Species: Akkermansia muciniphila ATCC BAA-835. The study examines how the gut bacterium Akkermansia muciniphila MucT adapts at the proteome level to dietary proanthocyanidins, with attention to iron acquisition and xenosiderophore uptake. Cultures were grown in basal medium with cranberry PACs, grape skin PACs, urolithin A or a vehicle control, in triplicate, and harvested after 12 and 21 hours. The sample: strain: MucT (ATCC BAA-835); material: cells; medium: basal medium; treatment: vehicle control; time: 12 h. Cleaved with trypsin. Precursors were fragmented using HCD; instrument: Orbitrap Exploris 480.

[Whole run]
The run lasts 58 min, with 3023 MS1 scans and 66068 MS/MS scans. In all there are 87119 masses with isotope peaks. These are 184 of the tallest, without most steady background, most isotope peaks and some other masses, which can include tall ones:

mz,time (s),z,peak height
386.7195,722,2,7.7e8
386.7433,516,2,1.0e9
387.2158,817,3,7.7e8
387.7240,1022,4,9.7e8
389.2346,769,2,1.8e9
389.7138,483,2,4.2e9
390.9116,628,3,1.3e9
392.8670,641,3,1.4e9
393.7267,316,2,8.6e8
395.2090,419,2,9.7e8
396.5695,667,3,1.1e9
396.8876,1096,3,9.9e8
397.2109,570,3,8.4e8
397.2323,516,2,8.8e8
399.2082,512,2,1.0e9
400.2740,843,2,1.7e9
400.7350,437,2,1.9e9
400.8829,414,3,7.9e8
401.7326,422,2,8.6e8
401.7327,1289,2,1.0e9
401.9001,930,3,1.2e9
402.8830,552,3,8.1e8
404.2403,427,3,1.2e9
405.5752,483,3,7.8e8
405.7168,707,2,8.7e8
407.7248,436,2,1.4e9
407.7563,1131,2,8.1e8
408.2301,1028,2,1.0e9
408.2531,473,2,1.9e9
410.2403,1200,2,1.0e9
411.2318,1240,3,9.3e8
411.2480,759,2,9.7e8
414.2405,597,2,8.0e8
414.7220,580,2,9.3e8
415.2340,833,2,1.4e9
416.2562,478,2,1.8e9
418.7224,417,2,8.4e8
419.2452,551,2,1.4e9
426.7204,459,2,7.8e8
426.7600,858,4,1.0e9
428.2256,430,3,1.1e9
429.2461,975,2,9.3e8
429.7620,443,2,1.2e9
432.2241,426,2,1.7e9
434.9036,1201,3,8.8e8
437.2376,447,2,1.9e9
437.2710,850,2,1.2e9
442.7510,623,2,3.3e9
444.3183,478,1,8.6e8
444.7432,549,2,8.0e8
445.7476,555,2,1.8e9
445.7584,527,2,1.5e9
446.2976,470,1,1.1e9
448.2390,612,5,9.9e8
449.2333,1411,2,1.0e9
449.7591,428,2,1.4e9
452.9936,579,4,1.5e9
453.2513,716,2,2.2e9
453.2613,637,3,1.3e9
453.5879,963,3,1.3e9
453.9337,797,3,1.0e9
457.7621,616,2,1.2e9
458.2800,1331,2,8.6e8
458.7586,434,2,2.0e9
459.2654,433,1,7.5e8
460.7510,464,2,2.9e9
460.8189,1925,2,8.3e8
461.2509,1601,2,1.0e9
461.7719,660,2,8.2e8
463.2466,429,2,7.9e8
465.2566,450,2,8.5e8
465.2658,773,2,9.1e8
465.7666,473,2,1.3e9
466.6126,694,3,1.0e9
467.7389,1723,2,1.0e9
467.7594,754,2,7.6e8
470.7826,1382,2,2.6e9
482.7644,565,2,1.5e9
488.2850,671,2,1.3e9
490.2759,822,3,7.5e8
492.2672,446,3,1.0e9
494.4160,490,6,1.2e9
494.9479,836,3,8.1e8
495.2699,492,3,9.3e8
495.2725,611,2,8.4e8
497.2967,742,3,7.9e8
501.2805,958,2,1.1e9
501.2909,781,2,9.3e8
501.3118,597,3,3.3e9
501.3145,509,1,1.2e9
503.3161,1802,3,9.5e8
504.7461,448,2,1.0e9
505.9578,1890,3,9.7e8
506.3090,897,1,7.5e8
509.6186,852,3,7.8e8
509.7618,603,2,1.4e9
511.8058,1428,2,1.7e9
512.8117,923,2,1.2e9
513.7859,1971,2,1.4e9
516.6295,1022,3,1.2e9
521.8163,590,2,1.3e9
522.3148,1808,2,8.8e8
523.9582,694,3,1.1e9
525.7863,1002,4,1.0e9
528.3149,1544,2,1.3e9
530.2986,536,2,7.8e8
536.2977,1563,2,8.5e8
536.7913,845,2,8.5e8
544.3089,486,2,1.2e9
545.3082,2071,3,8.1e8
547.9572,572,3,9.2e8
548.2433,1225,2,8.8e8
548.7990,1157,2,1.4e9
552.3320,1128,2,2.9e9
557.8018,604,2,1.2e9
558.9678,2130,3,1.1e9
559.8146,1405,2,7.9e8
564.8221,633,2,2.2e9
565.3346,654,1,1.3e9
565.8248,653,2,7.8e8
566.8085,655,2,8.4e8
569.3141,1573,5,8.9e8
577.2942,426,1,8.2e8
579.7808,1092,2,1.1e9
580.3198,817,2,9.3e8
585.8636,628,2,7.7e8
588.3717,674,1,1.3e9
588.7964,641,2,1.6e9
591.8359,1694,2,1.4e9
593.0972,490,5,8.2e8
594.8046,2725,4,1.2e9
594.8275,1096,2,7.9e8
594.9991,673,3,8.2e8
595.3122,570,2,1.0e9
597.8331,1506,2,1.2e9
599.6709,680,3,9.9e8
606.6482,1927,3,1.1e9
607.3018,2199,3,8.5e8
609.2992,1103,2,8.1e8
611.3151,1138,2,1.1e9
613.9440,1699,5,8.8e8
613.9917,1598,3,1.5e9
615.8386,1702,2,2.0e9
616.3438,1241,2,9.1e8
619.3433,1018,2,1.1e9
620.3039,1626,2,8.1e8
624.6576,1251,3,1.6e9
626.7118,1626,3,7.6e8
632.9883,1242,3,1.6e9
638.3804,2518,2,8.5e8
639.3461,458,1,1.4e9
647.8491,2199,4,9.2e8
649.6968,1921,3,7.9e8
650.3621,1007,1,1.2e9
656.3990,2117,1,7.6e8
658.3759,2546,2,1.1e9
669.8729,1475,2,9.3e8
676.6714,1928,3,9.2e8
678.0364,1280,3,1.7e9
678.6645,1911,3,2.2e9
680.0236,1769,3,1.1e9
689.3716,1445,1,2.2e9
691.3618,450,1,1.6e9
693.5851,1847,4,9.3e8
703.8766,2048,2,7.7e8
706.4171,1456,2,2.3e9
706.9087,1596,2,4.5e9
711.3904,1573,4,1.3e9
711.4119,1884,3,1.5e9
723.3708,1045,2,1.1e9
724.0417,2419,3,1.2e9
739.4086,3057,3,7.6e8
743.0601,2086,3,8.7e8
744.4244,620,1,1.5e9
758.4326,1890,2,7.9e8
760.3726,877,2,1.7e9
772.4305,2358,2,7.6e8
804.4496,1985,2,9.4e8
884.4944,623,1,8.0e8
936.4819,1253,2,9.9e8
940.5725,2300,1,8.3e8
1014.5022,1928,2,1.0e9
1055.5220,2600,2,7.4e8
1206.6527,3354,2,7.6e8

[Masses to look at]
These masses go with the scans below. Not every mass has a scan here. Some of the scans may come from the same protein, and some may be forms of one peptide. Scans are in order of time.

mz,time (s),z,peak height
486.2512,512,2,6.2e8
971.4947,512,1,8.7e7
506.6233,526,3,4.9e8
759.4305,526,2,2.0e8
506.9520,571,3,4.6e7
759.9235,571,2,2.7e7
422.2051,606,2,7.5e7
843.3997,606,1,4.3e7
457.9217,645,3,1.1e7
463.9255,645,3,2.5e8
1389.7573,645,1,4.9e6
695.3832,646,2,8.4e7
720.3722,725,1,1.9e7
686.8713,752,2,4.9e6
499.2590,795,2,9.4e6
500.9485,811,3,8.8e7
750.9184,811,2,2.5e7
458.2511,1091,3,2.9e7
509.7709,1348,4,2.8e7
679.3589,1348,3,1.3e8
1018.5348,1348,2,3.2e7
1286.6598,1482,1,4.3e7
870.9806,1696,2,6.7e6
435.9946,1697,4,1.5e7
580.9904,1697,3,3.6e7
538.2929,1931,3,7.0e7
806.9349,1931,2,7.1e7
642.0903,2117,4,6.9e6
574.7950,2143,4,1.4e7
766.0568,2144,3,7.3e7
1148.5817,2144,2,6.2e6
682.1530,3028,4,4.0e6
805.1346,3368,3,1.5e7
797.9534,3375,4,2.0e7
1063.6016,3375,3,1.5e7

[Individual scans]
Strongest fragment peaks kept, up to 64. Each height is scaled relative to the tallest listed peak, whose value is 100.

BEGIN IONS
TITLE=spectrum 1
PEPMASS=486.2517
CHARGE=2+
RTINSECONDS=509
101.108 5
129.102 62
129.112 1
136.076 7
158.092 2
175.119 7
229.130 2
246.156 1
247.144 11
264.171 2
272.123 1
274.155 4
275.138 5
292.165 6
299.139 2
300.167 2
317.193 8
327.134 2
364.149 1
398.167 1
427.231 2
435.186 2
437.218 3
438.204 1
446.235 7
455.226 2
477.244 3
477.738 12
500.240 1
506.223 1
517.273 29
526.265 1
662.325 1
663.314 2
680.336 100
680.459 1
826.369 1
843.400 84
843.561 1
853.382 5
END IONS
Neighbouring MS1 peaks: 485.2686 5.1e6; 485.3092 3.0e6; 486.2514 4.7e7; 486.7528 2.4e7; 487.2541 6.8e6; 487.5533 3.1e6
Match: KYYAEAAR (prob. 99%)
Ion assignments: 101.108 is a1 | 129.112 is immonium R | 136.076 is immonium Y | 158.092 is y1-NH3 | 175.119 is y1 | 229.130 is y2-NH3 | 246.156 is y2 | 264.171 is a2 | 272.123 is int. AEA | 274.155 is b2-H2O | 275.138 is b2-NH3 | 292.165 is b2 | 299.139 is int. YY-CO | 300.167 is y3-NH3 | 317.193 is y3 | 327.134 is int. YY | 364.149 is int. YAE | 427.231 is a3 | 435.186 is int. YAEA | 437.218 is b3-H2O | 438.204 is b3-NH3 | 446.235 is y4 | 455.226 is b3 | 477.244 is p-H2O^2 | 477.738 is p-NH3^2 | 517.273 is y5 | 526.265 is b4 | 662.325 is y6-H2O | 663.314 is y6-NH3 | 680.336 is y6 | 826.369 is y7-NH3 | 843.400 is y7

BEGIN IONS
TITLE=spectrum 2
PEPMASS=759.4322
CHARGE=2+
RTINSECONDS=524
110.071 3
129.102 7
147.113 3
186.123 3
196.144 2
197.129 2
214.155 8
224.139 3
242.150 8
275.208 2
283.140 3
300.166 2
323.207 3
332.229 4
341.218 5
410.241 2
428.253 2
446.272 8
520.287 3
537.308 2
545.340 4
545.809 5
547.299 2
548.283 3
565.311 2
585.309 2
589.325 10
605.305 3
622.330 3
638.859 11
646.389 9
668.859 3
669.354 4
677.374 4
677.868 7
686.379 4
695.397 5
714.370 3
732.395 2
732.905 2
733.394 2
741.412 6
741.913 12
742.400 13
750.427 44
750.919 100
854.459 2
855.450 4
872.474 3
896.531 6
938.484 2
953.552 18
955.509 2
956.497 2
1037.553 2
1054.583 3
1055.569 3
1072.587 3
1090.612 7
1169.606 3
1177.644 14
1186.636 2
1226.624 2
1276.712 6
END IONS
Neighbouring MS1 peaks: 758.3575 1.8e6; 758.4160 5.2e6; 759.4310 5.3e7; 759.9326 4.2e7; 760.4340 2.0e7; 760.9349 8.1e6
Match: QLVSHGHITVNGKK (prob. 99%)
Ion assignments: 110.071 is immonium H | 129.102 is y1-H2O | 147.113 is y1 | 186.123 is int. GK | 214.155 is a2 | 224.139 is b2-H2O | 242.150 is b2 | 275.208 is y2 | 300.166 is int. NGK | 323.207 is b3-H2O | 332.229 is y3 | 341.218 is b3 | 410.241 is b4-H2O | 428.253 is b4 | 446.272 is y4 | 545.340 is y5 | 545.809 is y10^2 | 547.299 is b5-H2O | 548.283 is b5-NH3 | 565.311 is b5 | 585.309 is b11-NH3^2 | 589.325 is y11^2 | 605.305 is b6-NH3 | 622.330 is b6 | 638.859 is y12^2 | 646.389 is y6 | 677.374 is b13-H2O^2 | 677.868 is b13-NH3^2 | 686.379 is b13^2 | 695.397 is y13^2 | 750.427 is p-H2O^2 | 750.919 is p-NH3^2 | 854.459 is b8-H2O | 855.450 is b8-NH3 | 872.474 is b8 | 896.531 is y8 | 953.552 is y9 | 955.509 is b9-H2O | 956.497 is b9-NH3 | 1054.583 is b10-H2O | 1055.569 is b10-NH3 | 1072.587 is b10 | 1090.612 is y10 | 1169.606 is b11-NH3 | 1177.644 is y11 | 1186.636 is b11 | 1226.624 is b12-NH3 | 1276.712 is y12

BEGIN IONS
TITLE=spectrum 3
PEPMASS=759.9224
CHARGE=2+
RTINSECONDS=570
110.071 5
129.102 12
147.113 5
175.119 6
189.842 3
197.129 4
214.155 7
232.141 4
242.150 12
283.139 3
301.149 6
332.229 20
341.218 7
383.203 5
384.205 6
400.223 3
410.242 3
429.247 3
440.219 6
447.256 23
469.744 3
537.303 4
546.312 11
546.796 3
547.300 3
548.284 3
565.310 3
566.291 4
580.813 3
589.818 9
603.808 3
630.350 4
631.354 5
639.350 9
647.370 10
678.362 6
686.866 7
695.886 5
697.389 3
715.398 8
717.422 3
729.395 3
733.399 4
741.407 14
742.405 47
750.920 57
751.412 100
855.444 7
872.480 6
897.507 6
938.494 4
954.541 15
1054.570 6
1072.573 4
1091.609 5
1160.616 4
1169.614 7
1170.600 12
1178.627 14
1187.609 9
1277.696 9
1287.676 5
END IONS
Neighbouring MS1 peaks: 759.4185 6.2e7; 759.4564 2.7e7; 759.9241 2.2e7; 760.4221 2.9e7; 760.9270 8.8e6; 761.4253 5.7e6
Relative to scan 2, this peptide measures about 0.98 Da heavier. Shared peaks include that scan's b2, b3, b5, b8, b10, y1 and y3. Moved by the same mass, divided by the ion's charge: that scan's b11 to 1187.609, b13^2 to 686.866, y4 to 447.256, y6 to 647.370, y8 to 897.507.
Match: QLVSHGHITVN(deam)GKK (prob. 99%)
Ion assignments: 110.071 is immonium H | 129.102 is y1-H2O | 147.113 is y1 | 214.155 is a2 | 242.150 is b2 | 301.149 is int. N(deam)GK | 332.229 is y3 | 341.218 is b3 | 410.242 is b4-H2O | 429.247 is y4-H2O | 447.256 is y4 | 537.303 is y10-H2O^2 | 547.300 is b5-H2O | 548.284 is b5-NH3 | 565.310 is b5 | 580.813 is y11-H2O^2 | 589.818 is y11^2 | 630.350 is y6-NH3 | 639.350 is y12^2 | 647.370 is y6 | 678.362 is b13-NH3^2 | 686.866 is b13^2 | 695.886 is y13^2 | 750.920 is p-H2O^2 | 751.412 is p-NH3^2 | 855.444 is b8-NH3 | 872.480 is b8 | 897.507 is y8 | 954.541 is y9 | 1054.570 is b10-H2O | 1072.573 is b10 | 1091.609 is y10 | 1160.616 is y11-H2O | 1169.614 is b11-H2O | 1170.600 is b11-NH3 | 1178.627 is y11 | 1187.609 is b11 | 1277.696 is y12

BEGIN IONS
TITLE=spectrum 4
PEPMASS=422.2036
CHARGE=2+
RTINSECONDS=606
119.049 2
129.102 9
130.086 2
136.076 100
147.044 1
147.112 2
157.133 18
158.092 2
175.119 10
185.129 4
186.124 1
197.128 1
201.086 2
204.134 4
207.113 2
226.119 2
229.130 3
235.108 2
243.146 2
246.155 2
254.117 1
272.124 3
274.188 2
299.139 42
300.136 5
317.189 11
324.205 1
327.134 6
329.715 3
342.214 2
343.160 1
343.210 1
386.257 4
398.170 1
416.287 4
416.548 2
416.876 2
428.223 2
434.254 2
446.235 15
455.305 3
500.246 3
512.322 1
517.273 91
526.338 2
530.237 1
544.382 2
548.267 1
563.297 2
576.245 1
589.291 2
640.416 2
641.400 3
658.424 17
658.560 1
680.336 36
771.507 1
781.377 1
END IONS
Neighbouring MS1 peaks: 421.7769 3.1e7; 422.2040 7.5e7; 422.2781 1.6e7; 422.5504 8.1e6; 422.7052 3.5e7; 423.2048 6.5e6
Relative to scan 1, this peptide measures about 128.10 Da lighter. The peaks in common include that scan's y1, y2, y3, y4, y5 and y6. Shifted by that mass: scan 1's b3 to 327.134 (b2 here), b4 to 398.170 (b3 here).
Match: YYAEAAR (prob. 99%)
Ion assignments: 136.076 is immonium Y | 158.092 is y1-NH3 | 175.119 is y1 | 201.086 is int. AE | 207.113 is int. YA-CO | 229.130 is y2-NH3 | 235.108 is int. YA | 246.155 is y2 | 272.124 is int. AEA | 299.139 is a2 | 317.189 is y3 | 327.134 is b2 | 343.160 is int. AEAA | 398.170 is b3 | 428.223 is y4-H2O | 446.235 is y4 | 500.246 is y5-NH3 | 517.273 is y5 | 680.336 is y6
Further peaks fit a co-eluting peptide: AINKVLGK [z=2] - 147.112 is y1 | 185.129 is b2 | 204.134 is y2 | 416.287 is y4 | 526.338 is b5 | 544.382 is y5 | 658.424 is y6 | 771.507 is y7

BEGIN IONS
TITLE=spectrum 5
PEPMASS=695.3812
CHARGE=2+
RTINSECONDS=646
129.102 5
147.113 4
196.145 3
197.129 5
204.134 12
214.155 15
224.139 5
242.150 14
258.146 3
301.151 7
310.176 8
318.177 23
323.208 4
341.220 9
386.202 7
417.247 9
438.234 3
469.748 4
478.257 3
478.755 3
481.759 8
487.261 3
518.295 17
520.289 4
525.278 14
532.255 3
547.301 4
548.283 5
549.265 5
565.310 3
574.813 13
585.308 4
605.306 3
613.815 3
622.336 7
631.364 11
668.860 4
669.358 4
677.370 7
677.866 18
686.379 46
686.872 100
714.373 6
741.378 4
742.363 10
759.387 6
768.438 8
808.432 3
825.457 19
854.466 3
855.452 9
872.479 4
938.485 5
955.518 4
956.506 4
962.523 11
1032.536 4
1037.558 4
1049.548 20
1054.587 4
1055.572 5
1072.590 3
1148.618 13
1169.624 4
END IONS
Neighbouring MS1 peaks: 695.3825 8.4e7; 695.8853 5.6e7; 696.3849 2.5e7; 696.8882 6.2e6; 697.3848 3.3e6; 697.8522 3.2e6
Relative to scan 2, the neutral mass is about 128.10 Da lighter. The peaks in common include scan 2's b2, b3, b5, b6, b8, b10 and y1. Moved by the same mass: scan 2's y4 to 318.177 (y3 here), y5 to 417.247 (y4 here), y6 to 518.295 (y5 here), y8 to 768.438 (y7 here), y9 to 825.457 (y8 here).
Match: QLVSHGHITVNGK (prob. 90%)
Ion assignments: 129.102 is y1-H2O | 147.113 is y1 | 204.134 is y2 | 214.155 is a2 | 224.139 is b2-H2O | 242.150 is b2 | 301.151 is y3-NH3 | 318.177 is y3 | 323.208 is b3-H2O | 341.220 is b3 | 417.247 is y4 | 478.257 is b9-H2O^2 | 478.755 is b9-NH3^2 | 481.759 is y9^2 | 487.261 is b9^2 | 518.295 is y5 | 525.278 is y10^2 | 547.301 is b5-H2O | 548.283 is b5-NH3 | 565.310 is b5 | 574.813 is y11^2 | 585.308 is b11-NH3^2 | 605.306 is b6-NH3 | 613.815 is b12-NH3^2 | 622.336 is b6 | 686.379 is p-H2O^2 | 686.872 is p-NH3^2 | 741.378 is b7-H2O | 742.363 is b7-NH3 | 759.387 is b7 | 768.438 is y7 | 808.432 is y8-NH3 | 825.457 is y8 | 854.466 is b8-H2O | 855.452 is b8-NH3 | 872.479 is b8 | 955.518 is b9-H2O | 962.523 is y9 | 1049.548 is y10 | 1054.587 is b10-H2O | 1055.572 is b10-NH3 | 1072.590 is b10 | 1148.618 is y11

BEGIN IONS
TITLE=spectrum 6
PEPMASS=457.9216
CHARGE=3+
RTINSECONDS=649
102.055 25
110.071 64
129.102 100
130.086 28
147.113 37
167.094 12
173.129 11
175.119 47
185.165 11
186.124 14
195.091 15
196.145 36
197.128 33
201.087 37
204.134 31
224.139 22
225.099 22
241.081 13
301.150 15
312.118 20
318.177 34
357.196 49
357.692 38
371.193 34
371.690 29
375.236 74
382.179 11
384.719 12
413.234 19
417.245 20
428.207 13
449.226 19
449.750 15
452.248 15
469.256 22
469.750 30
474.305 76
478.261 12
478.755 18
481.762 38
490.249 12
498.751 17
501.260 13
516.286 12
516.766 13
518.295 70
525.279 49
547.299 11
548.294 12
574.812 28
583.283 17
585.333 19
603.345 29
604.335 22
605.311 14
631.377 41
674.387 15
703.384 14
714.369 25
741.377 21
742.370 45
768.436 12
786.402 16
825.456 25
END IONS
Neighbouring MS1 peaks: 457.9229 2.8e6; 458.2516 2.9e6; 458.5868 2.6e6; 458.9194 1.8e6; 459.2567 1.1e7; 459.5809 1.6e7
Match: none found

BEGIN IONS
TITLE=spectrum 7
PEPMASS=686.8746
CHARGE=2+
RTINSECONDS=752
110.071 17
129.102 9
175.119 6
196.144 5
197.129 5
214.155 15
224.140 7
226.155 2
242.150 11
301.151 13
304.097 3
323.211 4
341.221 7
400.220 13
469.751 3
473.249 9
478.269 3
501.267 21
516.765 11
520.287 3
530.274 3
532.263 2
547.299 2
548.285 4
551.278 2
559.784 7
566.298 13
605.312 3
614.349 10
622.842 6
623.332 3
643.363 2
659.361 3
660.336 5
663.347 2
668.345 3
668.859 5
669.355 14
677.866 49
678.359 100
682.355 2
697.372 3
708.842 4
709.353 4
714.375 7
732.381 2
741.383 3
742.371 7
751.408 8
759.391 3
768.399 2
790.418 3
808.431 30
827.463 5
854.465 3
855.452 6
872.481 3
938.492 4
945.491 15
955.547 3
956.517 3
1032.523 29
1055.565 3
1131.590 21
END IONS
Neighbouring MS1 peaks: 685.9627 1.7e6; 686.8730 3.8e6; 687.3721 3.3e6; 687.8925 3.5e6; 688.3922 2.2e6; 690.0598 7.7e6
Against scan 5, this peptide measures about 17.01 Da lighter. Shared peaks include scan 5's b2, b3, b7 and b8. Shifted by that mass, divided by the ion's charge: scan 5's y7 to 751.408, y8 to 808.431, y9 to 945.491, y9^2 to 473.249, y10 to 1032.523.
Match: QLVSHGHITVN(-nh3)GK (prob. 75%); or other (prob. 25%)
Ion assignments: 110.071 is immonium H | 129.102 is y1-H2O | 214.155 is a2 | 224.140 is b2-H2O | 242.150 is b2 | 301.151 is y3 | 323.211 is b3-H2O | 341.221 is b3 | 400.220 is y4 | 473.249 is y9^2 | 501.267 is y5 | 516.765 is y10^2 | 547.299 is b5-H2O | 548.285 is b5-NH3 | 566.298 is y11^2 | 614.349 is y6 | 622.842 is y12^2 | 677.866 is p-H2O^2 | 678.359 is p-NH3^2 | 741.383 is b7-H2O | 742.371 is b7-NH3 | 751.408 is y7 | 759.391 is b7 | 790.418 is y8-H2O | 808.431 is y8 | 854.465 is b8-H2O | 855.452 is b8-NH3 | 872.481 is b8 | 945.491 is y9 | 1032.523 is y10 | 1055.565 is b10-NH3 | 1131.590 is y11

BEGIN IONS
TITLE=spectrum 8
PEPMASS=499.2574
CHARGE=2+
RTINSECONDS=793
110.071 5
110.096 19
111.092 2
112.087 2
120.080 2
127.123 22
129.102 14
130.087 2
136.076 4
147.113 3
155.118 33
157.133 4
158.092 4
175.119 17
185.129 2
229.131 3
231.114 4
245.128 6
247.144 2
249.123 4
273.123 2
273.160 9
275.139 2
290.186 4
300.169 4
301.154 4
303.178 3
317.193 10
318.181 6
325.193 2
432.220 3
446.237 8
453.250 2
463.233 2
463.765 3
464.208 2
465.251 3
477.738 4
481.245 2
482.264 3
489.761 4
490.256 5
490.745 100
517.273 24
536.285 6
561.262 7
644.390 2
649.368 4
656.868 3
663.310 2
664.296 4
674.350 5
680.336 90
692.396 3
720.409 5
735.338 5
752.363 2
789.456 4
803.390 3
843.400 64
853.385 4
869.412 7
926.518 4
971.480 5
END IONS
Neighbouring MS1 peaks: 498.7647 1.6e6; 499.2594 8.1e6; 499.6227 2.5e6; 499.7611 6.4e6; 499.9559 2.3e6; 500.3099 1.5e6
Against scan 1, the neutral mass is about 26.01 Da heavier. Recurring here: that scan's y1, y3, y4, y5, y6 and y7. Shifted by that mass: scan 1's b2 to 318.181, b3 to 481.245.
Match: (+26)-KYYAEAAR (prob. 90%)
Ion assignments: 112.087 is immonium R-NH3 | 127.123 is a1 | 136.076 is immonium Y | 155.118 is b1 | 158.092 is y1-NH3 | 175.119 is y1 | 229.131 is y2-NH3 | 290.186 is a2 | 300.169 is b2-H2O | 301.154 is b2-NH3 | 317.193 is y3 | 318.181 is b2 | 446.237 is y4 | 453.250 is a3 | 463.233 is b3-H2O | 481.245 is b3 | 490.256 is p-H2O^2 | 490.745 is p-NH3^2 | 517.273 is y5 | 663.310 is b5-H2O | 664.296 is b5-NH3 | 680.336 is y6 | 735.338 is b6-NH3 | 752.363 is b6 | 843.400 is y7

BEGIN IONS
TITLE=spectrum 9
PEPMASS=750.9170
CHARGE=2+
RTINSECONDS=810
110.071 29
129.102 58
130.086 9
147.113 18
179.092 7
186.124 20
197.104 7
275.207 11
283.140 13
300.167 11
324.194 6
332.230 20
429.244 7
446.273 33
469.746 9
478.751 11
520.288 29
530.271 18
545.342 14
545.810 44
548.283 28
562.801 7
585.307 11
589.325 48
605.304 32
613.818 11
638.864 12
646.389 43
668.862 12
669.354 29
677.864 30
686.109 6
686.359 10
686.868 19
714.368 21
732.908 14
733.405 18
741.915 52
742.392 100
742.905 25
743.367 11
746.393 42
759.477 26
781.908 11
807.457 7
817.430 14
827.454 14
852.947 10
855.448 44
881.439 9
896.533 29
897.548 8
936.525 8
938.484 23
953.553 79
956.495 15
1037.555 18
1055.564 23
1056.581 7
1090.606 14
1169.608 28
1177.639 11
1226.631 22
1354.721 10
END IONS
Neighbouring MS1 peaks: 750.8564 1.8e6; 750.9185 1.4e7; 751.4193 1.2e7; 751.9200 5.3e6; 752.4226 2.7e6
Compared with scan 2, the neutral mass is about 17.03 Da lighter. The peaks in common include that scan's y6, y8, y9, y10, y10^2, y11, y11^2 and y12^2. Shifted by that mass: that scan's b3 to 324.194, b5 to 548.283, b6 to 605.304, b8 to 855.448, b10 to 1055.564.
Match: (pyro)-QLVSHGHITVNGKK (prob. 99%)
Ion assignments: 110.071 is immonium H | 129.102 is y1-H2O | 130.086 is y1-NH3 | 147.113 is y1 | 186.124 is int. GK | 275.207 is y2 | 300.167 is int. NGK | 324.194 is b3 | 332.230 is y3 | 429.244 is y4-NH3 | 446.273 is y4 | 469.746 is b9-H2O^2 | 478.751 is b9^2 | 520.288 is a5 | 530.271 is b5-H2O | 545.342 is y5 | 545.810 is y10^2 | 548.283 is b5 | 585.307 is b11^2 | 589.325 is y11^2 | 605.304 is b6 | 613.818 is b12^2 | 638.864 is y12^2 | 646.389 is y6 | 668.862 is b13-H2O^2 | 669.354 is b13-NH3^2 | 677.864 is b13^2 | 741.915 is p-H2O^2 | 759.477 is y7 | 827.454 is a8 | 855.448 is b8 | 896.533 is y8 | 936.525 is y9-NH3 | 938.484 is b9-H2O | 953.553 is y9 | 956.495 is b9 | 1037.555 is b10-H2O | 1055.564 is b10 | 1090.606 is y10 | 1169.608 is b11 | 1177.639 is y11 | 1226.631 is b12 | 1354.721 is b13

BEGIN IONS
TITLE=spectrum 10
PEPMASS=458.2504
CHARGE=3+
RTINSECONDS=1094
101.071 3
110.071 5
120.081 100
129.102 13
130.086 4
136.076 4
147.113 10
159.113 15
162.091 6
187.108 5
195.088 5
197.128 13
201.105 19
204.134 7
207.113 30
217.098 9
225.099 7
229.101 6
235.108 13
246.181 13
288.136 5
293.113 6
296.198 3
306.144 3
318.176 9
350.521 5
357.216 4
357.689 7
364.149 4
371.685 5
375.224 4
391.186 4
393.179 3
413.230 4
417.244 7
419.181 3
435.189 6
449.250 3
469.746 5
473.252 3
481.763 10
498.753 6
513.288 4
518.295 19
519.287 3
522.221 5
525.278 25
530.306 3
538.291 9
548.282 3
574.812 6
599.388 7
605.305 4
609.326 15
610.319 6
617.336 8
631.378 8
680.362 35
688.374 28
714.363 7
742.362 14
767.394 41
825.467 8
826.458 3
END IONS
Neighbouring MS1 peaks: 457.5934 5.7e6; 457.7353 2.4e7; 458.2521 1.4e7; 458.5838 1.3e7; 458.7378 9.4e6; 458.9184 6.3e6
Against scan 5, this peptide measures about 17.02 Da lighter. The peaks in common include that scan's y2, y3, y4, y5, y8, y9^2, y10^2 and y11^2. Shifted by that mass: scan 5's b5 to 548.282, b6 to 605.305, b7 to 742.362.
Match: (pyro)-QLVSHGHITVNGK (prob. 99%)
Ion assignments: 101.071 is immonium Q | 110.071 is immonium H | 129.102 is y1-H2O | 130.086 is y1-NH3 | 147.113 is y1 | 187.108 is y2-NH3 | 197.128 is a2 | 204.134 is y2 | 207.113 is b2-H2O | 296.198 is a3 | 318.176 is y3 | 350.521 is y10^3 | 371.685 is b7^2 | 413.230 is y8^2 | 417.244 is y4 | 419.181 is int. SHGH | 469.746 is b9-H2O^2 | 473.252 is y9-NH3^2 | 481.763 is y9^2 | 518.295 is y5 | 525.278 is y10^2 | 548.282 is b5 | 574.812 is y11^2 | 605.305 is b6 | 631.378 is y6 | 714.363 is a7 | 742.362 is b7 | 825.467 is y8
Further peaks fit a co-eluting peptide: FSAAYEVK [z=2] - 235.108 is b2 | 246.181 is y2 | 306.144 is b3 | 375.224 is y3 | 538.291 is y4 | 609.326 is y5 | 680.362 is y6 | 767.394 is y7

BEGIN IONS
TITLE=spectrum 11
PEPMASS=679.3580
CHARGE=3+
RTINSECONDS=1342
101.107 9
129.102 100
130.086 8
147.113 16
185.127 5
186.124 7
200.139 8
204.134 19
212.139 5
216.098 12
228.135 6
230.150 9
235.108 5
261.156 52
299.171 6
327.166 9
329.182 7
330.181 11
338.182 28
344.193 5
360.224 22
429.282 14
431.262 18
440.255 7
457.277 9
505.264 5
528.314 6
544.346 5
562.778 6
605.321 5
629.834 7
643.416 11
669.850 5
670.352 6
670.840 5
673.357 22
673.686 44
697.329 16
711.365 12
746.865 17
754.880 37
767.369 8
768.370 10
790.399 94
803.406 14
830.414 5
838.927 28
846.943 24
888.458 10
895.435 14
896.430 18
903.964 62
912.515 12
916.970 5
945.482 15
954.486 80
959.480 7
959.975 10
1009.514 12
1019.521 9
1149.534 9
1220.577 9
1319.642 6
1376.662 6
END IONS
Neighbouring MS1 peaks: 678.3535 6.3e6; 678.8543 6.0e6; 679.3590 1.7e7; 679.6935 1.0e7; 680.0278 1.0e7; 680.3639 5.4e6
Match: KTNIASYSCRPGDVIAVGGK (prob. 99%)
Ion assignments: 101.107 is a1 | 129.102 is y1-H2O | 130.086 is y1-NH3 | 147.113 is y1 | 185.127 is int. IA | 186.124 is y2-H2O | 200.139 is int. NI-CO | 204.134 is y2 | 212.139 is b2-H2O | 216.098 is int. TN | 228.135 is int. NI | 230.150 is b2 | 261.156 is y3 | 299.171 is b6-H2O^2 | 327.166 is b3-NH3 | 329.182 is int. TNI | 344.193 is b3 | 360.224 is y4 | 429.282 is a4 | 431.262 is y5 | 440.255 is b4-NH3 | 457.277 is b4 | 528.314 is b5 | 544.346 is y6 | 562.778 is b10^2 | 629.834 is y13^2 | 643.416 is y7 | 673.357 is p-H2O^3 | 673.686 is p-NH3^3 | 697.329 is b13^2 | 711.365 is y14^2 | 746.865 is b14^2 | 754.880 is y15^2 | 790.399 is y16^2 | 803.406 is b15^2 | 830.414 is b16-NH3^2 | 838.927 is b16^2 | 846.943 is y17^2 | 888.458 is b17^2 | 903.964 is y18^2 | 912.515 is y10 | 916.970 is b18^2 | 945.482 is b19^2 | 954.486 is y19^2

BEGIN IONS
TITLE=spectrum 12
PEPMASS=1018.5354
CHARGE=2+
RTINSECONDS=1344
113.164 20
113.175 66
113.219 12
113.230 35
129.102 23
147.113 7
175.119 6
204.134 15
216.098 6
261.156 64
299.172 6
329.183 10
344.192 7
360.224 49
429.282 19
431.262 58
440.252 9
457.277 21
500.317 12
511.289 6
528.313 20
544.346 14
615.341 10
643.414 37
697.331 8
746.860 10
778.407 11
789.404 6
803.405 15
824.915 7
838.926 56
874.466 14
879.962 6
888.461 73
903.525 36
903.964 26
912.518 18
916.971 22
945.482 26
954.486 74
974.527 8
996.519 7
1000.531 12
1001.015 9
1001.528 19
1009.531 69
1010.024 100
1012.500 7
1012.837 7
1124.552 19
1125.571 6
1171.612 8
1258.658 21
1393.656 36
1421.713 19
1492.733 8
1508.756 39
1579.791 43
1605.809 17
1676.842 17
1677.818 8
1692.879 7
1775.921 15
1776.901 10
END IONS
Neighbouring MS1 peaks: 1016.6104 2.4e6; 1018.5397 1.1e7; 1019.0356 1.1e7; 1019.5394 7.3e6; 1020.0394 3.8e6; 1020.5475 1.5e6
The same neutral mass as scan 11, in a different charge state and at about the same time. The peaks in common include scan 11's y3, y4, y5, y6, y7, y10, y18^2 and y19^2.
Match: KTNIASYSCRPGDVIAVGGK (prob. 99%)
Ion assignments: 129.102 is y1-H2O | 147.113 is y1 | 204.134 is y2 | 216.098 is int. TN | 261.156 is y3 | 299.172 is int. NIA | 329.183 is int. TNI | 344.192 is b3 | 360.224 is y4 | 429.282 is a4 | 431.262 is y5 | 440.252 is b4-NH3 | 457.277 is b4 | 500.317 is a5 | 511.289 is b5-NH3 | 528.313 is b5 | 544.346 is y6 | 615.341 is b6 | 643.414 is y7 | 697.331 is b13^2 | 746.860 is b14^2 | 778.407 is b7 | 803.405 is b15^2 | 838.926 is b16^2 | 888.461 is b17^2 | 903.964 is y18^2 | 912.518 is y10 | 916.971 is b18^2 | 945.482 is b19^2 | 954.486 is y19^2 | 1009.531 is p-H2O^2 | 1010.024 is p-NH3^2 | 1124.552 is b10 | 1258.658 is y13 | 1393.656 is b13 | 1421.713 is y14 | 1492.733 is b14 | 1508.756 is y15 | 1579.791 is y16 | 1605.809 is b15 | 1676.842 is b16 | 1692.879 is y17 | 1775.921 is b17

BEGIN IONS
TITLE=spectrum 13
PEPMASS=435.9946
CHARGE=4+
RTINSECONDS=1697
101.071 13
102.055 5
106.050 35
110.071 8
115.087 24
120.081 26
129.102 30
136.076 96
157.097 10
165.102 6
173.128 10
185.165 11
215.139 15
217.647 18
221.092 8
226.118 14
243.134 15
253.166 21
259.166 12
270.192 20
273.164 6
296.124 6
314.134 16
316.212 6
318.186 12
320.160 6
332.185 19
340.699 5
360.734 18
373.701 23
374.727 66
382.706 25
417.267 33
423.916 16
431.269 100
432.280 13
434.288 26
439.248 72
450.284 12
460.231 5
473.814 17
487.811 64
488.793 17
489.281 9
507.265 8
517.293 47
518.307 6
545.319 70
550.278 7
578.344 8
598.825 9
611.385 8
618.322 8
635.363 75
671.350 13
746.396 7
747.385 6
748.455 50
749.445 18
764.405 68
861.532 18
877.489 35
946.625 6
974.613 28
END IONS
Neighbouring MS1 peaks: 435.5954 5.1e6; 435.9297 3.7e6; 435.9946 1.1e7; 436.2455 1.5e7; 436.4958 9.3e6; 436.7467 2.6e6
Match: LRFQYGVLEGQFRK (prob. 99%)
Ion assignments: 101.071 is immonium Q | 102.055 is immonium E | 120.081 is immonium F | 129.102 is y1-H2O | 136.076 is immonium Y | 157.097 is int. GV | 215.139 is int. LE-CO | 221.092 is int. YG | 243.134 is int. LE | 253.166 is b2-NH3 | 270.192 is b2 | 273.164 is b4^2 | 318.186 is y5^2 | 320.160 is int. YGV | 373.701 is y6-H2O^2 | 382.706 is y6^2 | 439.248 is y7^2 | 450.284 is y3 | 489.281 is b8^2 | 517.293 is y9^2 | 545.319 is b4 | 578.344 is y4 | 598.825 is y10^2 | 635.363 is y5 | 746.396 is y6-H2O | 747.385 is b6-H2O | 764.405 is y6 | 877.489 is y7

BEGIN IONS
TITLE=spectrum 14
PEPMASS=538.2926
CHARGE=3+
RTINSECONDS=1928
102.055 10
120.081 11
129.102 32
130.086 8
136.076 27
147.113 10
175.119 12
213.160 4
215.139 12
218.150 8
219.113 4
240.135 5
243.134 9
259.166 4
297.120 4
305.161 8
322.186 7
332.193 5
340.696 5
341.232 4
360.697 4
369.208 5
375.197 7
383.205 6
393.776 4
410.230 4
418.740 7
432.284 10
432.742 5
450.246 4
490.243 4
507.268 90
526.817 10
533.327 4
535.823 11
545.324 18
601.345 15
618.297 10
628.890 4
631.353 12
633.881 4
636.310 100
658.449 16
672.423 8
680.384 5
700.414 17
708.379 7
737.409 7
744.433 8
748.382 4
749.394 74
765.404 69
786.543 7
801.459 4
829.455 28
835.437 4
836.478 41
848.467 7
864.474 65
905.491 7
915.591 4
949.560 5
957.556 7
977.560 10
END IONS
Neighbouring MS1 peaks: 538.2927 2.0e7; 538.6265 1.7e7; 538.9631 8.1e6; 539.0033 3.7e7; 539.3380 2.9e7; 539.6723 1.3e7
Compared with scan 13, the neutral mass is about 128.09 Da lighter. The peaks in common include that scan's b4. Shifted by that mass: that scan's y3 to 322.186 (y2 here), y4 to 450.246 (y3 here), y5 to 507.268 (y4 here), y6 to 636.310 (y5 here), y7 to 749.394 (y6 here).
Match: LRFQYGVLEGQFR (prob. 99%)
Ion assignments: 102.055 is immonium E | 120.081 is immonium F | 136.076 is immonium Y | 175.119 is y1 | 213.160 is int. VL | 215.139 is int. LE-CO | 243.134 is int. LE | 305.161 is y2-NH3 | 322.186 is y2 | 375.197 is y6^2 | 383.205 is b6^2 | 432.742 is b7^2 | 450.246 is y3 | 490.243 is y4-NH3 | 507.268 is y4 | 545.324 is b4 | 618.297 is y5-H2O | 636.310 is y5 | 680.384 is a5 | 708.379 is b5 | 737.409 is a6 | 748.382 is b6-NH3 | 749.394 is y6 | 765.404 is b6 | 836.478 is a7 | 848.467 is y7 | 864.474 is b7 | 905.491 is y8 | 949.560 is a8 | 977.560 is b8
Further peaks fit a co-eluting peptide: ALRPYVEKLITLAK [z=3] - 147.113 is y1 | 218.150 is y2 | 341.232 is b3 | 432.284 is y4 | 601.345 is b5 | 658.449 is y6 | 700.414 is b6 | 786.543 is y7 | 829.455 is b7 | 915.591 is y8 | 957.556 is b8

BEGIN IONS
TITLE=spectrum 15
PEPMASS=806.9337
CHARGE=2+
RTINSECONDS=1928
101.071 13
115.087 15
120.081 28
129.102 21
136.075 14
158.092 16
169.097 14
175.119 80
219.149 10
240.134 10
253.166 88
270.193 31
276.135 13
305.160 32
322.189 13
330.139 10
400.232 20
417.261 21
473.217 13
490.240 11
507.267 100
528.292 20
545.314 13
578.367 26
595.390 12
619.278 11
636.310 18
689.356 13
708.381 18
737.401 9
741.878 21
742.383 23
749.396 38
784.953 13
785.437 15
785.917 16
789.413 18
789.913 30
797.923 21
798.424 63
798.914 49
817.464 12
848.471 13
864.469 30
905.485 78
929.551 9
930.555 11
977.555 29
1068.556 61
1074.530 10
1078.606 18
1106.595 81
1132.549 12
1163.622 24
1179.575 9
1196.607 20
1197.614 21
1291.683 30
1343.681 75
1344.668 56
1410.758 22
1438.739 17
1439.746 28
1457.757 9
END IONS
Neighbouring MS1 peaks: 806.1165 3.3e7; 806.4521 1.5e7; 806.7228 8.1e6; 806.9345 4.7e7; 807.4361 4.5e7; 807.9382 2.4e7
Same neutral mass as scan 14, in a different charge state and at about the same time. Shared peaks include that scan's b8, y1, y2, y4, y5, y6, y7 and y8.
Match: LRFQYGVLEGQFR (prob. 99%)
Ion assignments: 101.071 is immonium Q | 120.081 is immonium F | 136.075 is immonium Y | 158.092 is y1-NH3 | 175.119 is y1 | 253.166 is b2-NH3 | 270.193 is b2 | 276.135 is int. FQ | 305.160 is y2-NH3 | 322.189 is y2 | 400.232 is b3-NH3 | 417.261 is b3 | 490.240 is y4-NH3 | 507.267 is y4 | 528.292 is b4-NH3 | 545.314 is b4 | 619.278 is y5-NH3 | 636.310 is y5 | 708.381 is b5 | 741.878 is y12-NH3^2 | 742.383 is y12-NH3^2 13C | 749.396 is y6 | 797.923 is p-H2O^2 | 798.424 is p-NH3^2 | 848.471 is y7 | 864.469 is b7 | 905.485 is y8 | 977.555 is b8 | 1068.556 is y9 | 1078.606 is a9 | 1106.595 is b9 | 1163.622 is b10 | 1179.575 is y10-NH3 | 1196.607 is y10 | 1197.614 is y10 13C | 1291.683 is b11 | 1343.681 is y11 | 1410.758 is a12 | 1438.739 is b12 | 1439.746 is b12 13C

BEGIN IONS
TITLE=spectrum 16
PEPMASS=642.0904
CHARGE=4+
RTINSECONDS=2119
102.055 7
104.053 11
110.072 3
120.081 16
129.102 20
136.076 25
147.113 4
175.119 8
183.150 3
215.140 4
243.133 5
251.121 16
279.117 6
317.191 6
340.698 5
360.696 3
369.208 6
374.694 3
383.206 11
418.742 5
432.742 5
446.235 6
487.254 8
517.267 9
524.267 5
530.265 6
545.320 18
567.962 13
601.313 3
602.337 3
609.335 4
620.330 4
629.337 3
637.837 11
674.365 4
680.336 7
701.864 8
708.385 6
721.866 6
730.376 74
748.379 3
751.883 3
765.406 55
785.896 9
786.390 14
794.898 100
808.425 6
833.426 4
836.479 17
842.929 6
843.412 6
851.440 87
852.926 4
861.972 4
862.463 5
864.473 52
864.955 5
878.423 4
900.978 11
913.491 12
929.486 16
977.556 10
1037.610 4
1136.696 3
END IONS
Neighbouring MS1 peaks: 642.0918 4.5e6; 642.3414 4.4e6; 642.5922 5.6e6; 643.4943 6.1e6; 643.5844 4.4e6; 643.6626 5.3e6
Relative to scan 13, this peptide measures about 824.38 Da heavier. Shared peaks include scan 13's b4. Moved by the same mass, divided by the ion's charge: that scan's y5^2 to 730.376 (y12^2 here), y6^2 to 794.898 (y13^2 here), y7^2 to 851.440 (y14^2 here), y9^2 to 929.486 (y16^2 here).
Match: LRFQYGVLEGQFRKYYAEAAR (prob. 99%)
Ion assignments: 102.055 is immonium E | 120.081 is immonium F | 136.076 is immonium Y | 175.119 is y1 | 215.140 is int. LE-CO | 243.133 is int. LE | 317.191 is y3 | 374.694 is b6-NH3^2 | 383.206 is b6^2 | 432.742 is b7^2 | 446.235 is y4 | 487.254 is y12^3 | 517.267 is y5 | 530.265 is y13^3 | 545.320 is b4 | 567.962 is y14^3 | 629.337 is b15^3 | 637.837 is y10^2 | 680.336 is y6 | 701.864 is y11^2 | 708.385 is b5 | 721.866 is y12-NH3^2 | 730.376 is y12^2 | 748.379 is b6-NH3 | 765.406 is b6 | 785.896 is y13-H2O^2 | 786.390 is y13-NH3^2 | 794.898 is y13^2 | 836.479 is a7 | 842.929 is y14-NH3^2 | 851.440 is y14^2 | 861.972 is b14^2 | 864.473 is b7 | 900.978 is y15^2 | 929.486 is y16^2 | 977.556 is b8

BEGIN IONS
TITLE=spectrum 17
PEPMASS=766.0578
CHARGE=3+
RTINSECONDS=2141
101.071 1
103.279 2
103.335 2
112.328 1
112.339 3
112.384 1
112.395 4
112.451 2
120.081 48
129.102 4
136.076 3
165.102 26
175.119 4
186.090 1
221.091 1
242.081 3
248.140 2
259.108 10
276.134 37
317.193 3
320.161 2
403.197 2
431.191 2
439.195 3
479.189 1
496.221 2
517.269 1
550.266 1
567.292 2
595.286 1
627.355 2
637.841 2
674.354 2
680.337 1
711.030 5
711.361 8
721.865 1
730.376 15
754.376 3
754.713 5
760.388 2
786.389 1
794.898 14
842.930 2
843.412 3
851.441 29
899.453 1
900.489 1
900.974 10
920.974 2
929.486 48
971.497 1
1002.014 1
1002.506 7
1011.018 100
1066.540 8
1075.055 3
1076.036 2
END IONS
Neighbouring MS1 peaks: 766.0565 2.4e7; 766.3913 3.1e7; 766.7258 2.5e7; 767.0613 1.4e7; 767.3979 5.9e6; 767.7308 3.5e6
Compared with scan 16, this peptide measures about 269.18 Da lighter. Shared peaks include that scan's y5, y6, y10^2, y12^2, y13^2, y14^2, y15^2 and y16^2. Moved by the same mass: that scan's b4 to 276.134 (b2 here), b5 to 439.195 (b3 here), b6 to 496.221 (b4 here), b7 to 595.286 (b5 here).
Match: FQYGVLEGQFRKYYAEAAR (prob. 99%)
Ion assignments: 101.071 is immonium Q | 120.081 is immonium F | 136.076 is immonium Y | 175.119 is y1 | 221.091 is int. YG | 248.140 is a2 | 259.108 is b2-NH3 | 276.134 is b2 | 317.193 is y3 | 320.161 is int. YGV | 439.195 is b3 | 479.189 is b4-NH3 | 496.221 is b4 | 517.269 is y5 | 567.292 is a5 | 595.286 is b5 | 637.841 is y10^2 | 680.337 is y6 | 721.865 is y12-NH3^2 | 730.376 is y12^2 | 760.388 is p-NH3^3 | 786.389 is y13-NH3^2 | 794.898 is y13^2 | 842.930 is y14-NH3^2 | 851.441 is y14^2 | 900.974 is y15^2 | 920.974 is y16-NH3^2 | 929.486 is y16^2 | 971.497 is y8 | 1002.014 is y17-H2O^2 | 1002.506 is y17-NH3^2 | 1011.018 is y17^2 | 1066.540 is y18-NH3^2 | 1075.055 is y18^2

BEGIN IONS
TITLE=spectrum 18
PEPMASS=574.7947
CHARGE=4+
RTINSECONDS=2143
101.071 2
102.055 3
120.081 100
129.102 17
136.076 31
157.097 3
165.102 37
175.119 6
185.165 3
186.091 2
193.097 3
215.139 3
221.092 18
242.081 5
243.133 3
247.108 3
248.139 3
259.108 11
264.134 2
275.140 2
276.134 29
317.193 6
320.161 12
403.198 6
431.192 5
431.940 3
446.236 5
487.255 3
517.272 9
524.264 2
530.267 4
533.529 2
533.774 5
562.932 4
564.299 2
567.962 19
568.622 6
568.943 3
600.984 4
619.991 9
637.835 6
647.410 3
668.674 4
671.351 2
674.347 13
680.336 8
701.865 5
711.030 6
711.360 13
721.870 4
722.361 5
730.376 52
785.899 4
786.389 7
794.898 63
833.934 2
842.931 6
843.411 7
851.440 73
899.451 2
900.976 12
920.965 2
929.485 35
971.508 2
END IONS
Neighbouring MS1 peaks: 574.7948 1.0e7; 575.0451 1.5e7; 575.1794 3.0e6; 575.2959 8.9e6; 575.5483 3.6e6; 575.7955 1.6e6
The same neutral mass as scan 17, in a different charge state and at about the same time. Recurring here: that scan's y5, y6, y10^2, y12^2, y13^2, y14^2, y15^2 and y16^2.
Match: FQYGVLEGQFRKYYAEAAR (prob. 99%)
Ion assignments: 101.071 is immonium Q | 102.055 is immonium E | 120.081 is immonium F | 129.102 is int. GV-CO | 136.076 is immonium Y | 157.097 is int. GV | 175.119 is y1 | 193.097 is int. YG-CO | 215.139 is int. LE-CO | 221.092 is int. YG | 243.133 is int. LE | 248.139 is a2 | 259.108 is b2-NH3 | 276.134 is b2 | 317.193 is y3 | 320.161 is int. YGV | 446.236 is y4 | 487.255 is y12^3 | 517.272 is y5 | 530.267 is y13^3 | 564.299 is y9^2 | 567.962 is y14^3 | 600.984 is y15^3 | 619.991 is y16^3 | 637.835 is y10^2 | 674.347 is y17^3 | 680.336 is y6 | 701.865 is y11^2 | 730.376 is y12^2 | 785.899 is y13-H2O^2 | 786.389 is y13-NH3^2 | 794.898 is y13^2 | 842.931 is y14-NH3^2 | 851.440 is y14^2 | 900.976 is y15^2 | 920.965 is y16-NH3^2 | 929.485 is y16^2

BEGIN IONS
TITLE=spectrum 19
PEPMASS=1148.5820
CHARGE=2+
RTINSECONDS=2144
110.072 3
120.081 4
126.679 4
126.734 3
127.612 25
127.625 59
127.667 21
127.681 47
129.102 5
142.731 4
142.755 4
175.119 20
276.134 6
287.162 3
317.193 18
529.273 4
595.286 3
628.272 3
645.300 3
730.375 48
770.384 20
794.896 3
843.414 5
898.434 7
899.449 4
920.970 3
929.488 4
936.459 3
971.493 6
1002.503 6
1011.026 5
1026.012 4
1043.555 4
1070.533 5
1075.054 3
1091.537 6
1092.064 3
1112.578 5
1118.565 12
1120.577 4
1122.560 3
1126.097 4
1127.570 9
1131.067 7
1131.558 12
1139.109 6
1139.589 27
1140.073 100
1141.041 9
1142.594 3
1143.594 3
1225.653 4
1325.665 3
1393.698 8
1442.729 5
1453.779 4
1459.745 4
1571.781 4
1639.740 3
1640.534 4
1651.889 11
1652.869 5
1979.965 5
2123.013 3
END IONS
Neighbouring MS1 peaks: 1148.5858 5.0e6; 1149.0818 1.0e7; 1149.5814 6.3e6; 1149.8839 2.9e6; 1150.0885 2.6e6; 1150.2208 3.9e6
The same neutral mass as scan 18, at another charge and at about the same time. The peaks in common include that scan's b2, y1, y3, y12^2, y13^2 and y16^2.
Match: FQYGVLEGQFRKYYAEAAR (prob. 99%)
Ion assignments: 120.081 is immonium F | 175.119 is y1 | 276.134 is b2 | 317.193 is y3 | 595.286 is b5 | 730.375 is y12^2 | 794.896 is y13^2 | 920.970 is y16-NH3^2 | 929.488 is y16^2 | 971.493 is y8 | 1002.503 is y17-NH3^2 | 1011.026 is y17^2 | 1026.012 is b17^2 | 1075.054 is y18^2 | 1139.589 is p-H2O^2 | 1140.073 is p-NH3^2 | 1325.665 is b11 | 1442.729 is y12-NH3 | 1453.779 is b12 | 1459.745 is y12 | 1571.781 is y13-NH3 | 1979.965 is b16

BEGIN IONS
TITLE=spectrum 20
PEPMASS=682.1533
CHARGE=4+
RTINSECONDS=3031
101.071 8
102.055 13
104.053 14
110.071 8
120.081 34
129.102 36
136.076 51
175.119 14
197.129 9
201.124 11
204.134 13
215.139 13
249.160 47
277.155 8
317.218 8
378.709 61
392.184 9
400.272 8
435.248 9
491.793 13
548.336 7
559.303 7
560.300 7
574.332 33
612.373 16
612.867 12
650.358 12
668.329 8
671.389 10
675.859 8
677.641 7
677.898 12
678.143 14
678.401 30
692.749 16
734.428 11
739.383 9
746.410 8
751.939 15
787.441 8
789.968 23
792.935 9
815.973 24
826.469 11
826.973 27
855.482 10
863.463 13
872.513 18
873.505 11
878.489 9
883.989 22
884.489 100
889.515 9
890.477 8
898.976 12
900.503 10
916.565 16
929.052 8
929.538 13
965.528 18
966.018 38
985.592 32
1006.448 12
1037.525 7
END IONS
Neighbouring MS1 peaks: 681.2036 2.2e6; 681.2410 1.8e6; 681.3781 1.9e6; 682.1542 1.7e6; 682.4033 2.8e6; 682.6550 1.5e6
Match: RRGITGDILLQLLELRLDNVVYR (prob. 90%)
Ion assignments: 101.071 is immonium Q | 102.055 is immonium E | 136.076 is immonium Y | 175.119 is y1 | 378.709 is b7^2 | 435.248 is b8^2 | 491.793 is b9^2 | 548.336 is b10^2 | 574.332 is y9^2 | 612.373 is b11^2 | 650.358 is y5 | 677.641 is p-H2O^4 | 677.898 is p-NH3^4 | 678.143 is p-NH3^4 13C | 692.749 is b18^3 | 739.383 is b7-NH3 | 751.939 is y12^2 | 789.968 is b14^2 | 815.973 is y13^2 | 872.513 is y14^2 | 929.052 is y15^2 | 985.592 is y16^2

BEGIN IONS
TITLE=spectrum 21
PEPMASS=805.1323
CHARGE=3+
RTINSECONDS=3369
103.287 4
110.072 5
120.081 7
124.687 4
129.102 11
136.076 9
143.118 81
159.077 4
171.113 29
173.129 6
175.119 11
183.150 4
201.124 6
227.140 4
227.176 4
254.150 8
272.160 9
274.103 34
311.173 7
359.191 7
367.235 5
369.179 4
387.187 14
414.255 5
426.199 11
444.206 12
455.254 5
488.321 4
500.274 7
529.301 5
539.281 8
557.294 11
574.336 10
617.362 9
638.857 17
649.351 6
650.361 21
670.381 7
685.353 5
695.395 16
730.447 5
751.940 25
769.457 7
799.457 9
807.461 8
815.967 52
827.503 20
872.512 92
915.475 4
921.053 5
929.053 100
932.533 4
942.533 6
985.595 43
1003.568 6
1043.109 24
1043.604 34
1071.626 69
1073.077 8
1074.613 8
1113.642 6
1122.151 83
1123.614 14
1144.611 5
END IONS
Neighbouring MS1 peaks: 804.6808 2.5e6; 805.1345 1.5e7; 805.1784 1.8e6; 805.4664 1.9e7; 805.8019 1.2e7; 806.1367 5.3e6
Compared with scan 20, the neutral mass is about 312.21 Da lighter. Recurring here: that scan's y1, y5, y9^2, y12^2, y13^2, y14^2, y15^2 and y16^2.
Match: GITGDILLQLLELRLDNVVYR (prob. 99%)
Ion assignments: 136.076 is immonium Y | 143.118 is a2 | 159.077 is int. TG | 171.113 is b2 | 175.119 is y1 | 227.176 is int. IL | 254.150 is b3-H2O | 272.160 is b3 | 274.103 is int. TGD | 311.173 is b4-H2O | 387.187 is int. ITGD | 426.199 is b5-H2O | 444.206 is b5 | 529.301 is a6 | 539.281 is b6-H2O | 557.294 is b6 | 574.336 is y9^2 | 638.857 is y10^2 | 650.361 is y5 | 670.381 is b7 | 695.395 is y11^2 | 751.940 is y12^2 | 799.457 is p-NH3^3 | 807.461 is y13-NH3^2 | 815.967 is y13^2 | 872.512 is y14^2 | 929.053 is y15^2 | 985.595 is y16^2 | 1043.109 is y17^2 | 1043.604 is y17^2 13C | 1071.626 is y18^2 | 1113.642 is y19-NH3^2 | 1122.151 is y19^2

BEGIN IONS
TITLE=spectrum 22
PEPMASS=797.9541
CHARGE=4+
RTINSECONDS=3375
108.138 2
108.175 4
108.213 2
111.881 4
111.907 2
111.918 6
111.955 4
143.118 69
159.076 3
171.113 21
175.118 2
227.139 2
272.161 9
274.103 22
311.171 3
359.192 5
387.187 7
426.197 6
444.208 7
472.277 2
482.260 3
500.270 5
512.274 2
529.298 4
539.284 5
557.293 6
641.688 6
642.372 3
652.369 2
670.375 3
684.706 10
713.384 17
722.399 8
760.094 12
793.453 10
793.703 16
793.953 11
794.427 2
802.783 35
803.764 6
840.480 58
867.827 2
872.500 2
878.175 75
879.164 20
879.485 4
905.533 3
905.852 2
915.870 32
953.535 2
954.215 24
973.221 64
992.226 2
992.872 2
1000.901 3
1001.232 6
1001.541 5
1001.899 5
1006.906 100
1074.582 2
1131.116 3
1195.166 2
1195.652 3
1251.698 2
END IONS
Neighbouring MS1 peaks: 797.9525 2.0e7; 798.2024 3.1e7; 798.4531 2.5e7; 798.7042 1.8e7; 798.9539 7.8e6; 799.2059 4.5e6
Against scan 21, this peptide measures about 775.41 Da heavier. Recurring here: that scan's b2, b3, b5, b6, b7 and y1.
Match: GITGDILLQLLELRLDNVVYRLGFSNTR (prob. 99%)
Ion assignments: 143.118 is a2 | 159.076 is int. TG | 171.113 is b2 | 175.118 is y1 | 272.161 is b3 | 274.103 is int. TGD | 311.171 is b4-H2O | 387.187 is int. ITGD | 426.197 is b5-H2O | 444.208 is b5 | 529.298 is a6 | 539.284 is b6-H2O | 557.293 is b6 | 641.688 is y16^3 | 652.369 is b7-H2O | 670.375 is b7 | 684.706 is y17^3 | 713.384 is y12^2 | 722.399 is y18^3 | 760.094 is y19^3 | 793.453 is p-H2O^4 | 793.703 is p-NH3^4 | 793.953 is p-NH3^4 13C | 794.427 is y7 | 802.783 is y20^3 | 840.480 is y21^3 | 878.175 is y22^3 | 915.870 is y23^3 | 953.535 is y16-NH3^2 | 954.215 is y24^3 | 973.221 is y25^3 | 1006.906 is y26^3 | 1074.582 is y18-NH3^2 | 1131.116 is y19-NH3^2 | 1195.166 is y20-NH3^2 | 1251.698 is y21-NH3^2

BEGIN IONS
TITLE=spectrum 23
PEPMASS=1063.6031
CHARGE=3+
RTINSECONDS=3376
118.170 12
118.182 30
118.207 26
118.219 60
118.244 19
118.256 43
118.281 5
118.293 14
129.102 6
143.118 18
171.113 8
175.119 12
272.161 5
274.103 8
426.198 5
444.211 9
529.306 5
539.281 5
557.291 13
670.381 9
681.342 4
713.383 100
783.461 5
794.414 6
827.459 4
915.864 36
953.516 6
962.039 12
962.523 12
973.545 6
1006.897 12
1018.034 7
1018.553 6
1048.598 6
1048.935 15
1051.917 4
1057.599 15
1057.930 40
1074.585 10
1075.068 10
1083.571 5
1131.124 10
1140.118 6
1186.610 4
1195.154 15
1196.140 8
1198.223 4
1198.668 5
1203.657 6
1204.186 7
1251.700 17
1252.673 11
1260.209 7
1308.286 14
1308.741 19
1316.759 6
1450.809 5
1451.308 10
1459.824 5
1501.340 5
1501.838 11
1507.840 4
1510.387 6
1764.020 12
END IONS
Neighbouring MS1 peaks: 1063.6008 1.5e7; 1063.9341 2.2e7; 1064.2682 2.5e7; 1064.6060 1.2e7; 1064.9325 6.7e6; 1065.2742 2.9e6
The same neutral mass as scan 22, in a different charge state and at about the same time. The peaks in common include scan 22's b3, b5, b6, b7, y1, y7, y12^2 and y26^3.
Match: GITGDILLQLLELRLDNVVYRLGFSNTR (prob. 90%)
Ion assignments: 143.118 is a2 | 171.113 is b2 | 175.119 is y1 | 272.161 is b3 | 274.103 is int. TGD | 426.198 is b5-H2O | 444.211 is b5 | 539.281 is b6-H2O | 557.291 is b6 | 670.381 is b7 | 681.342 is y6 | 713.383 is y12^2 | 783.461 is b8 | 794.414 is y7 | 953.516 is y16-NH3^2 | 962.039 is y16^2 | 1006.897 is y26^3 | 1018.034 is y17-NH3^2 | 1057.599 is p-H2O^3 | 1057.930 is p-NH3^3 | 1074.585 is y18-NH3^2 | 1131.124 is y19-NH3^2 | 1195.154 is y20-NH3^2 | 1203.657 is y20^2 | 1251.700 is y21-NH3^2 | 1260.209 is y21^2 | 1316.759 is y22^2 | 1450.809 is y25-NH3^2 | 1451.308 is y25-NH3^2 13C | 1501.340 is y26-NH3^2 | 1501.838 is y26-NH3^2 13C | 1507.840 is b27^2 | 1764.020 is b16

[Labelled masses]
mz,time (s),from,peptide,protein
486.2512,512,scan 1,KYYAEAAR,rpsD
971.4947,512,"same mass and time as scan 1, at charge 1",KYYAEAAR,rpsD
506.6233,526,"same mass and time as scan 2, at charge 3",QLVSHGHITVNGKK,rpsD
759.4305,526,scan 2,QLVSHGHITVNGKK,rpsD
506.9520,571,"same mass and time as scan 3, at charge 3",QLVSHGHITVN(deam)GKK,rpsD
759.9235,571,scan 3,QLVSHGHITVN(deam)GKK,rpsD
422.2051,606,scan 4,YYAEAAR,rpsD
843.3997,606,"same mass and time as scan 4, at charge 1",YYAEAAR,rpsD
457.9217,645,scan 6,unknown,-
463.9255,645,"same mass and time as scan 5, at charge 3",QLVSHGHITVNGK,rpsD
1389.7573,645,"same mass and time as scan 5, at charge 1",QLVSHGHITVNGK,rpsD
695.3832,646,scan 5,QLVSHGHITVNGK,rpsD
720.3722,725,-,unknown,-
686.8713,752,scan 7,QLVSHGHITVN(-nh3)GK (uncertain),"rpsD, if the peptide is right"
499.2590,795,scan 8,(+26)-KYYAEAAR,rpsD
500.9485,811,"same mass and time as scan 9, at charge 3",(pyro)-QLVSHGHITVNGKK,rpsD
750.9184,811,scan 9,(pyro)-QLVSHGHITVNGKK,rpsD
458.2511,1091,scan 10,(pyro)-QLVSHGHITVNGK,rpsD
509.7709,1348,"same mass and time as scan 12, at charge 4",KTNIASYSCRPGDVIAVGGK,rpsD
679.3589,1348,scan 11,KTNIASYSCRPGDVIAVGGK,rpsD
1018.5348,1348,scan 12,KTNIASYSCRPGDVIAVGGK,rpsD
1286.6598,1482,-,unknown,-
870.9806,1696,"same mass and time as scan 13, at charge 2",LRFQYGVLEGQFRK,rpsD
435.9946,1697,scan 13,LRFQYGVLEGQFRK,rpsD
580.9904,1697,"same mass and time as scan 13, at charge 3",LRFQYGVLEGQFRK,rpsD
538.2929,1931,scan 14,LRFQYGVLEGQFR,rpsD
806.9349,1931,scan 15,LRFQYGVLEGQFR,rpsD
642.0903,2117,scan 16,LRFQYGVLEGQFRKYYAEAAR,rpsD
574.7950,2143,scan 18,FQYGVLEGQFRKYYAEAAR,rpsD
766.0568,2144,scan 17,FQYGVLEGQFRKYYAEAAR,rpsD
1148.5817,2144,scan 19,FQYGVLEGQFRKYYAEAAR,rpsD
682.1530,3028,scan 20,RRGITGDILLQLLELRLDNVVYR,rpsD
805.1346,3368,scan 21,GITGDILLQLLELRLDNVVYR,rpsD
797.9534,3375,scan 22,GITGDILLQLLELRLDNVVYRLGFSNTR,rpsD
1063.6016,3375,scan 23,GITGDILLQLLELRLDNVVYRLGFSNTR,rpsD

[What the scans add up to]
- Scans 1, 2, 3, 4, 5, 8, 9, 10, 11, 12, 13, 14, 15, 16, 17, 18, 19, 20, 21, 22 and 23: 12 peptides of Small ribosomal subunit protein uS4 (rpsD, B2UNG3). These scans cover residues 58-108 and 113-145 of its 203 residues. Scan 7 may belong here too.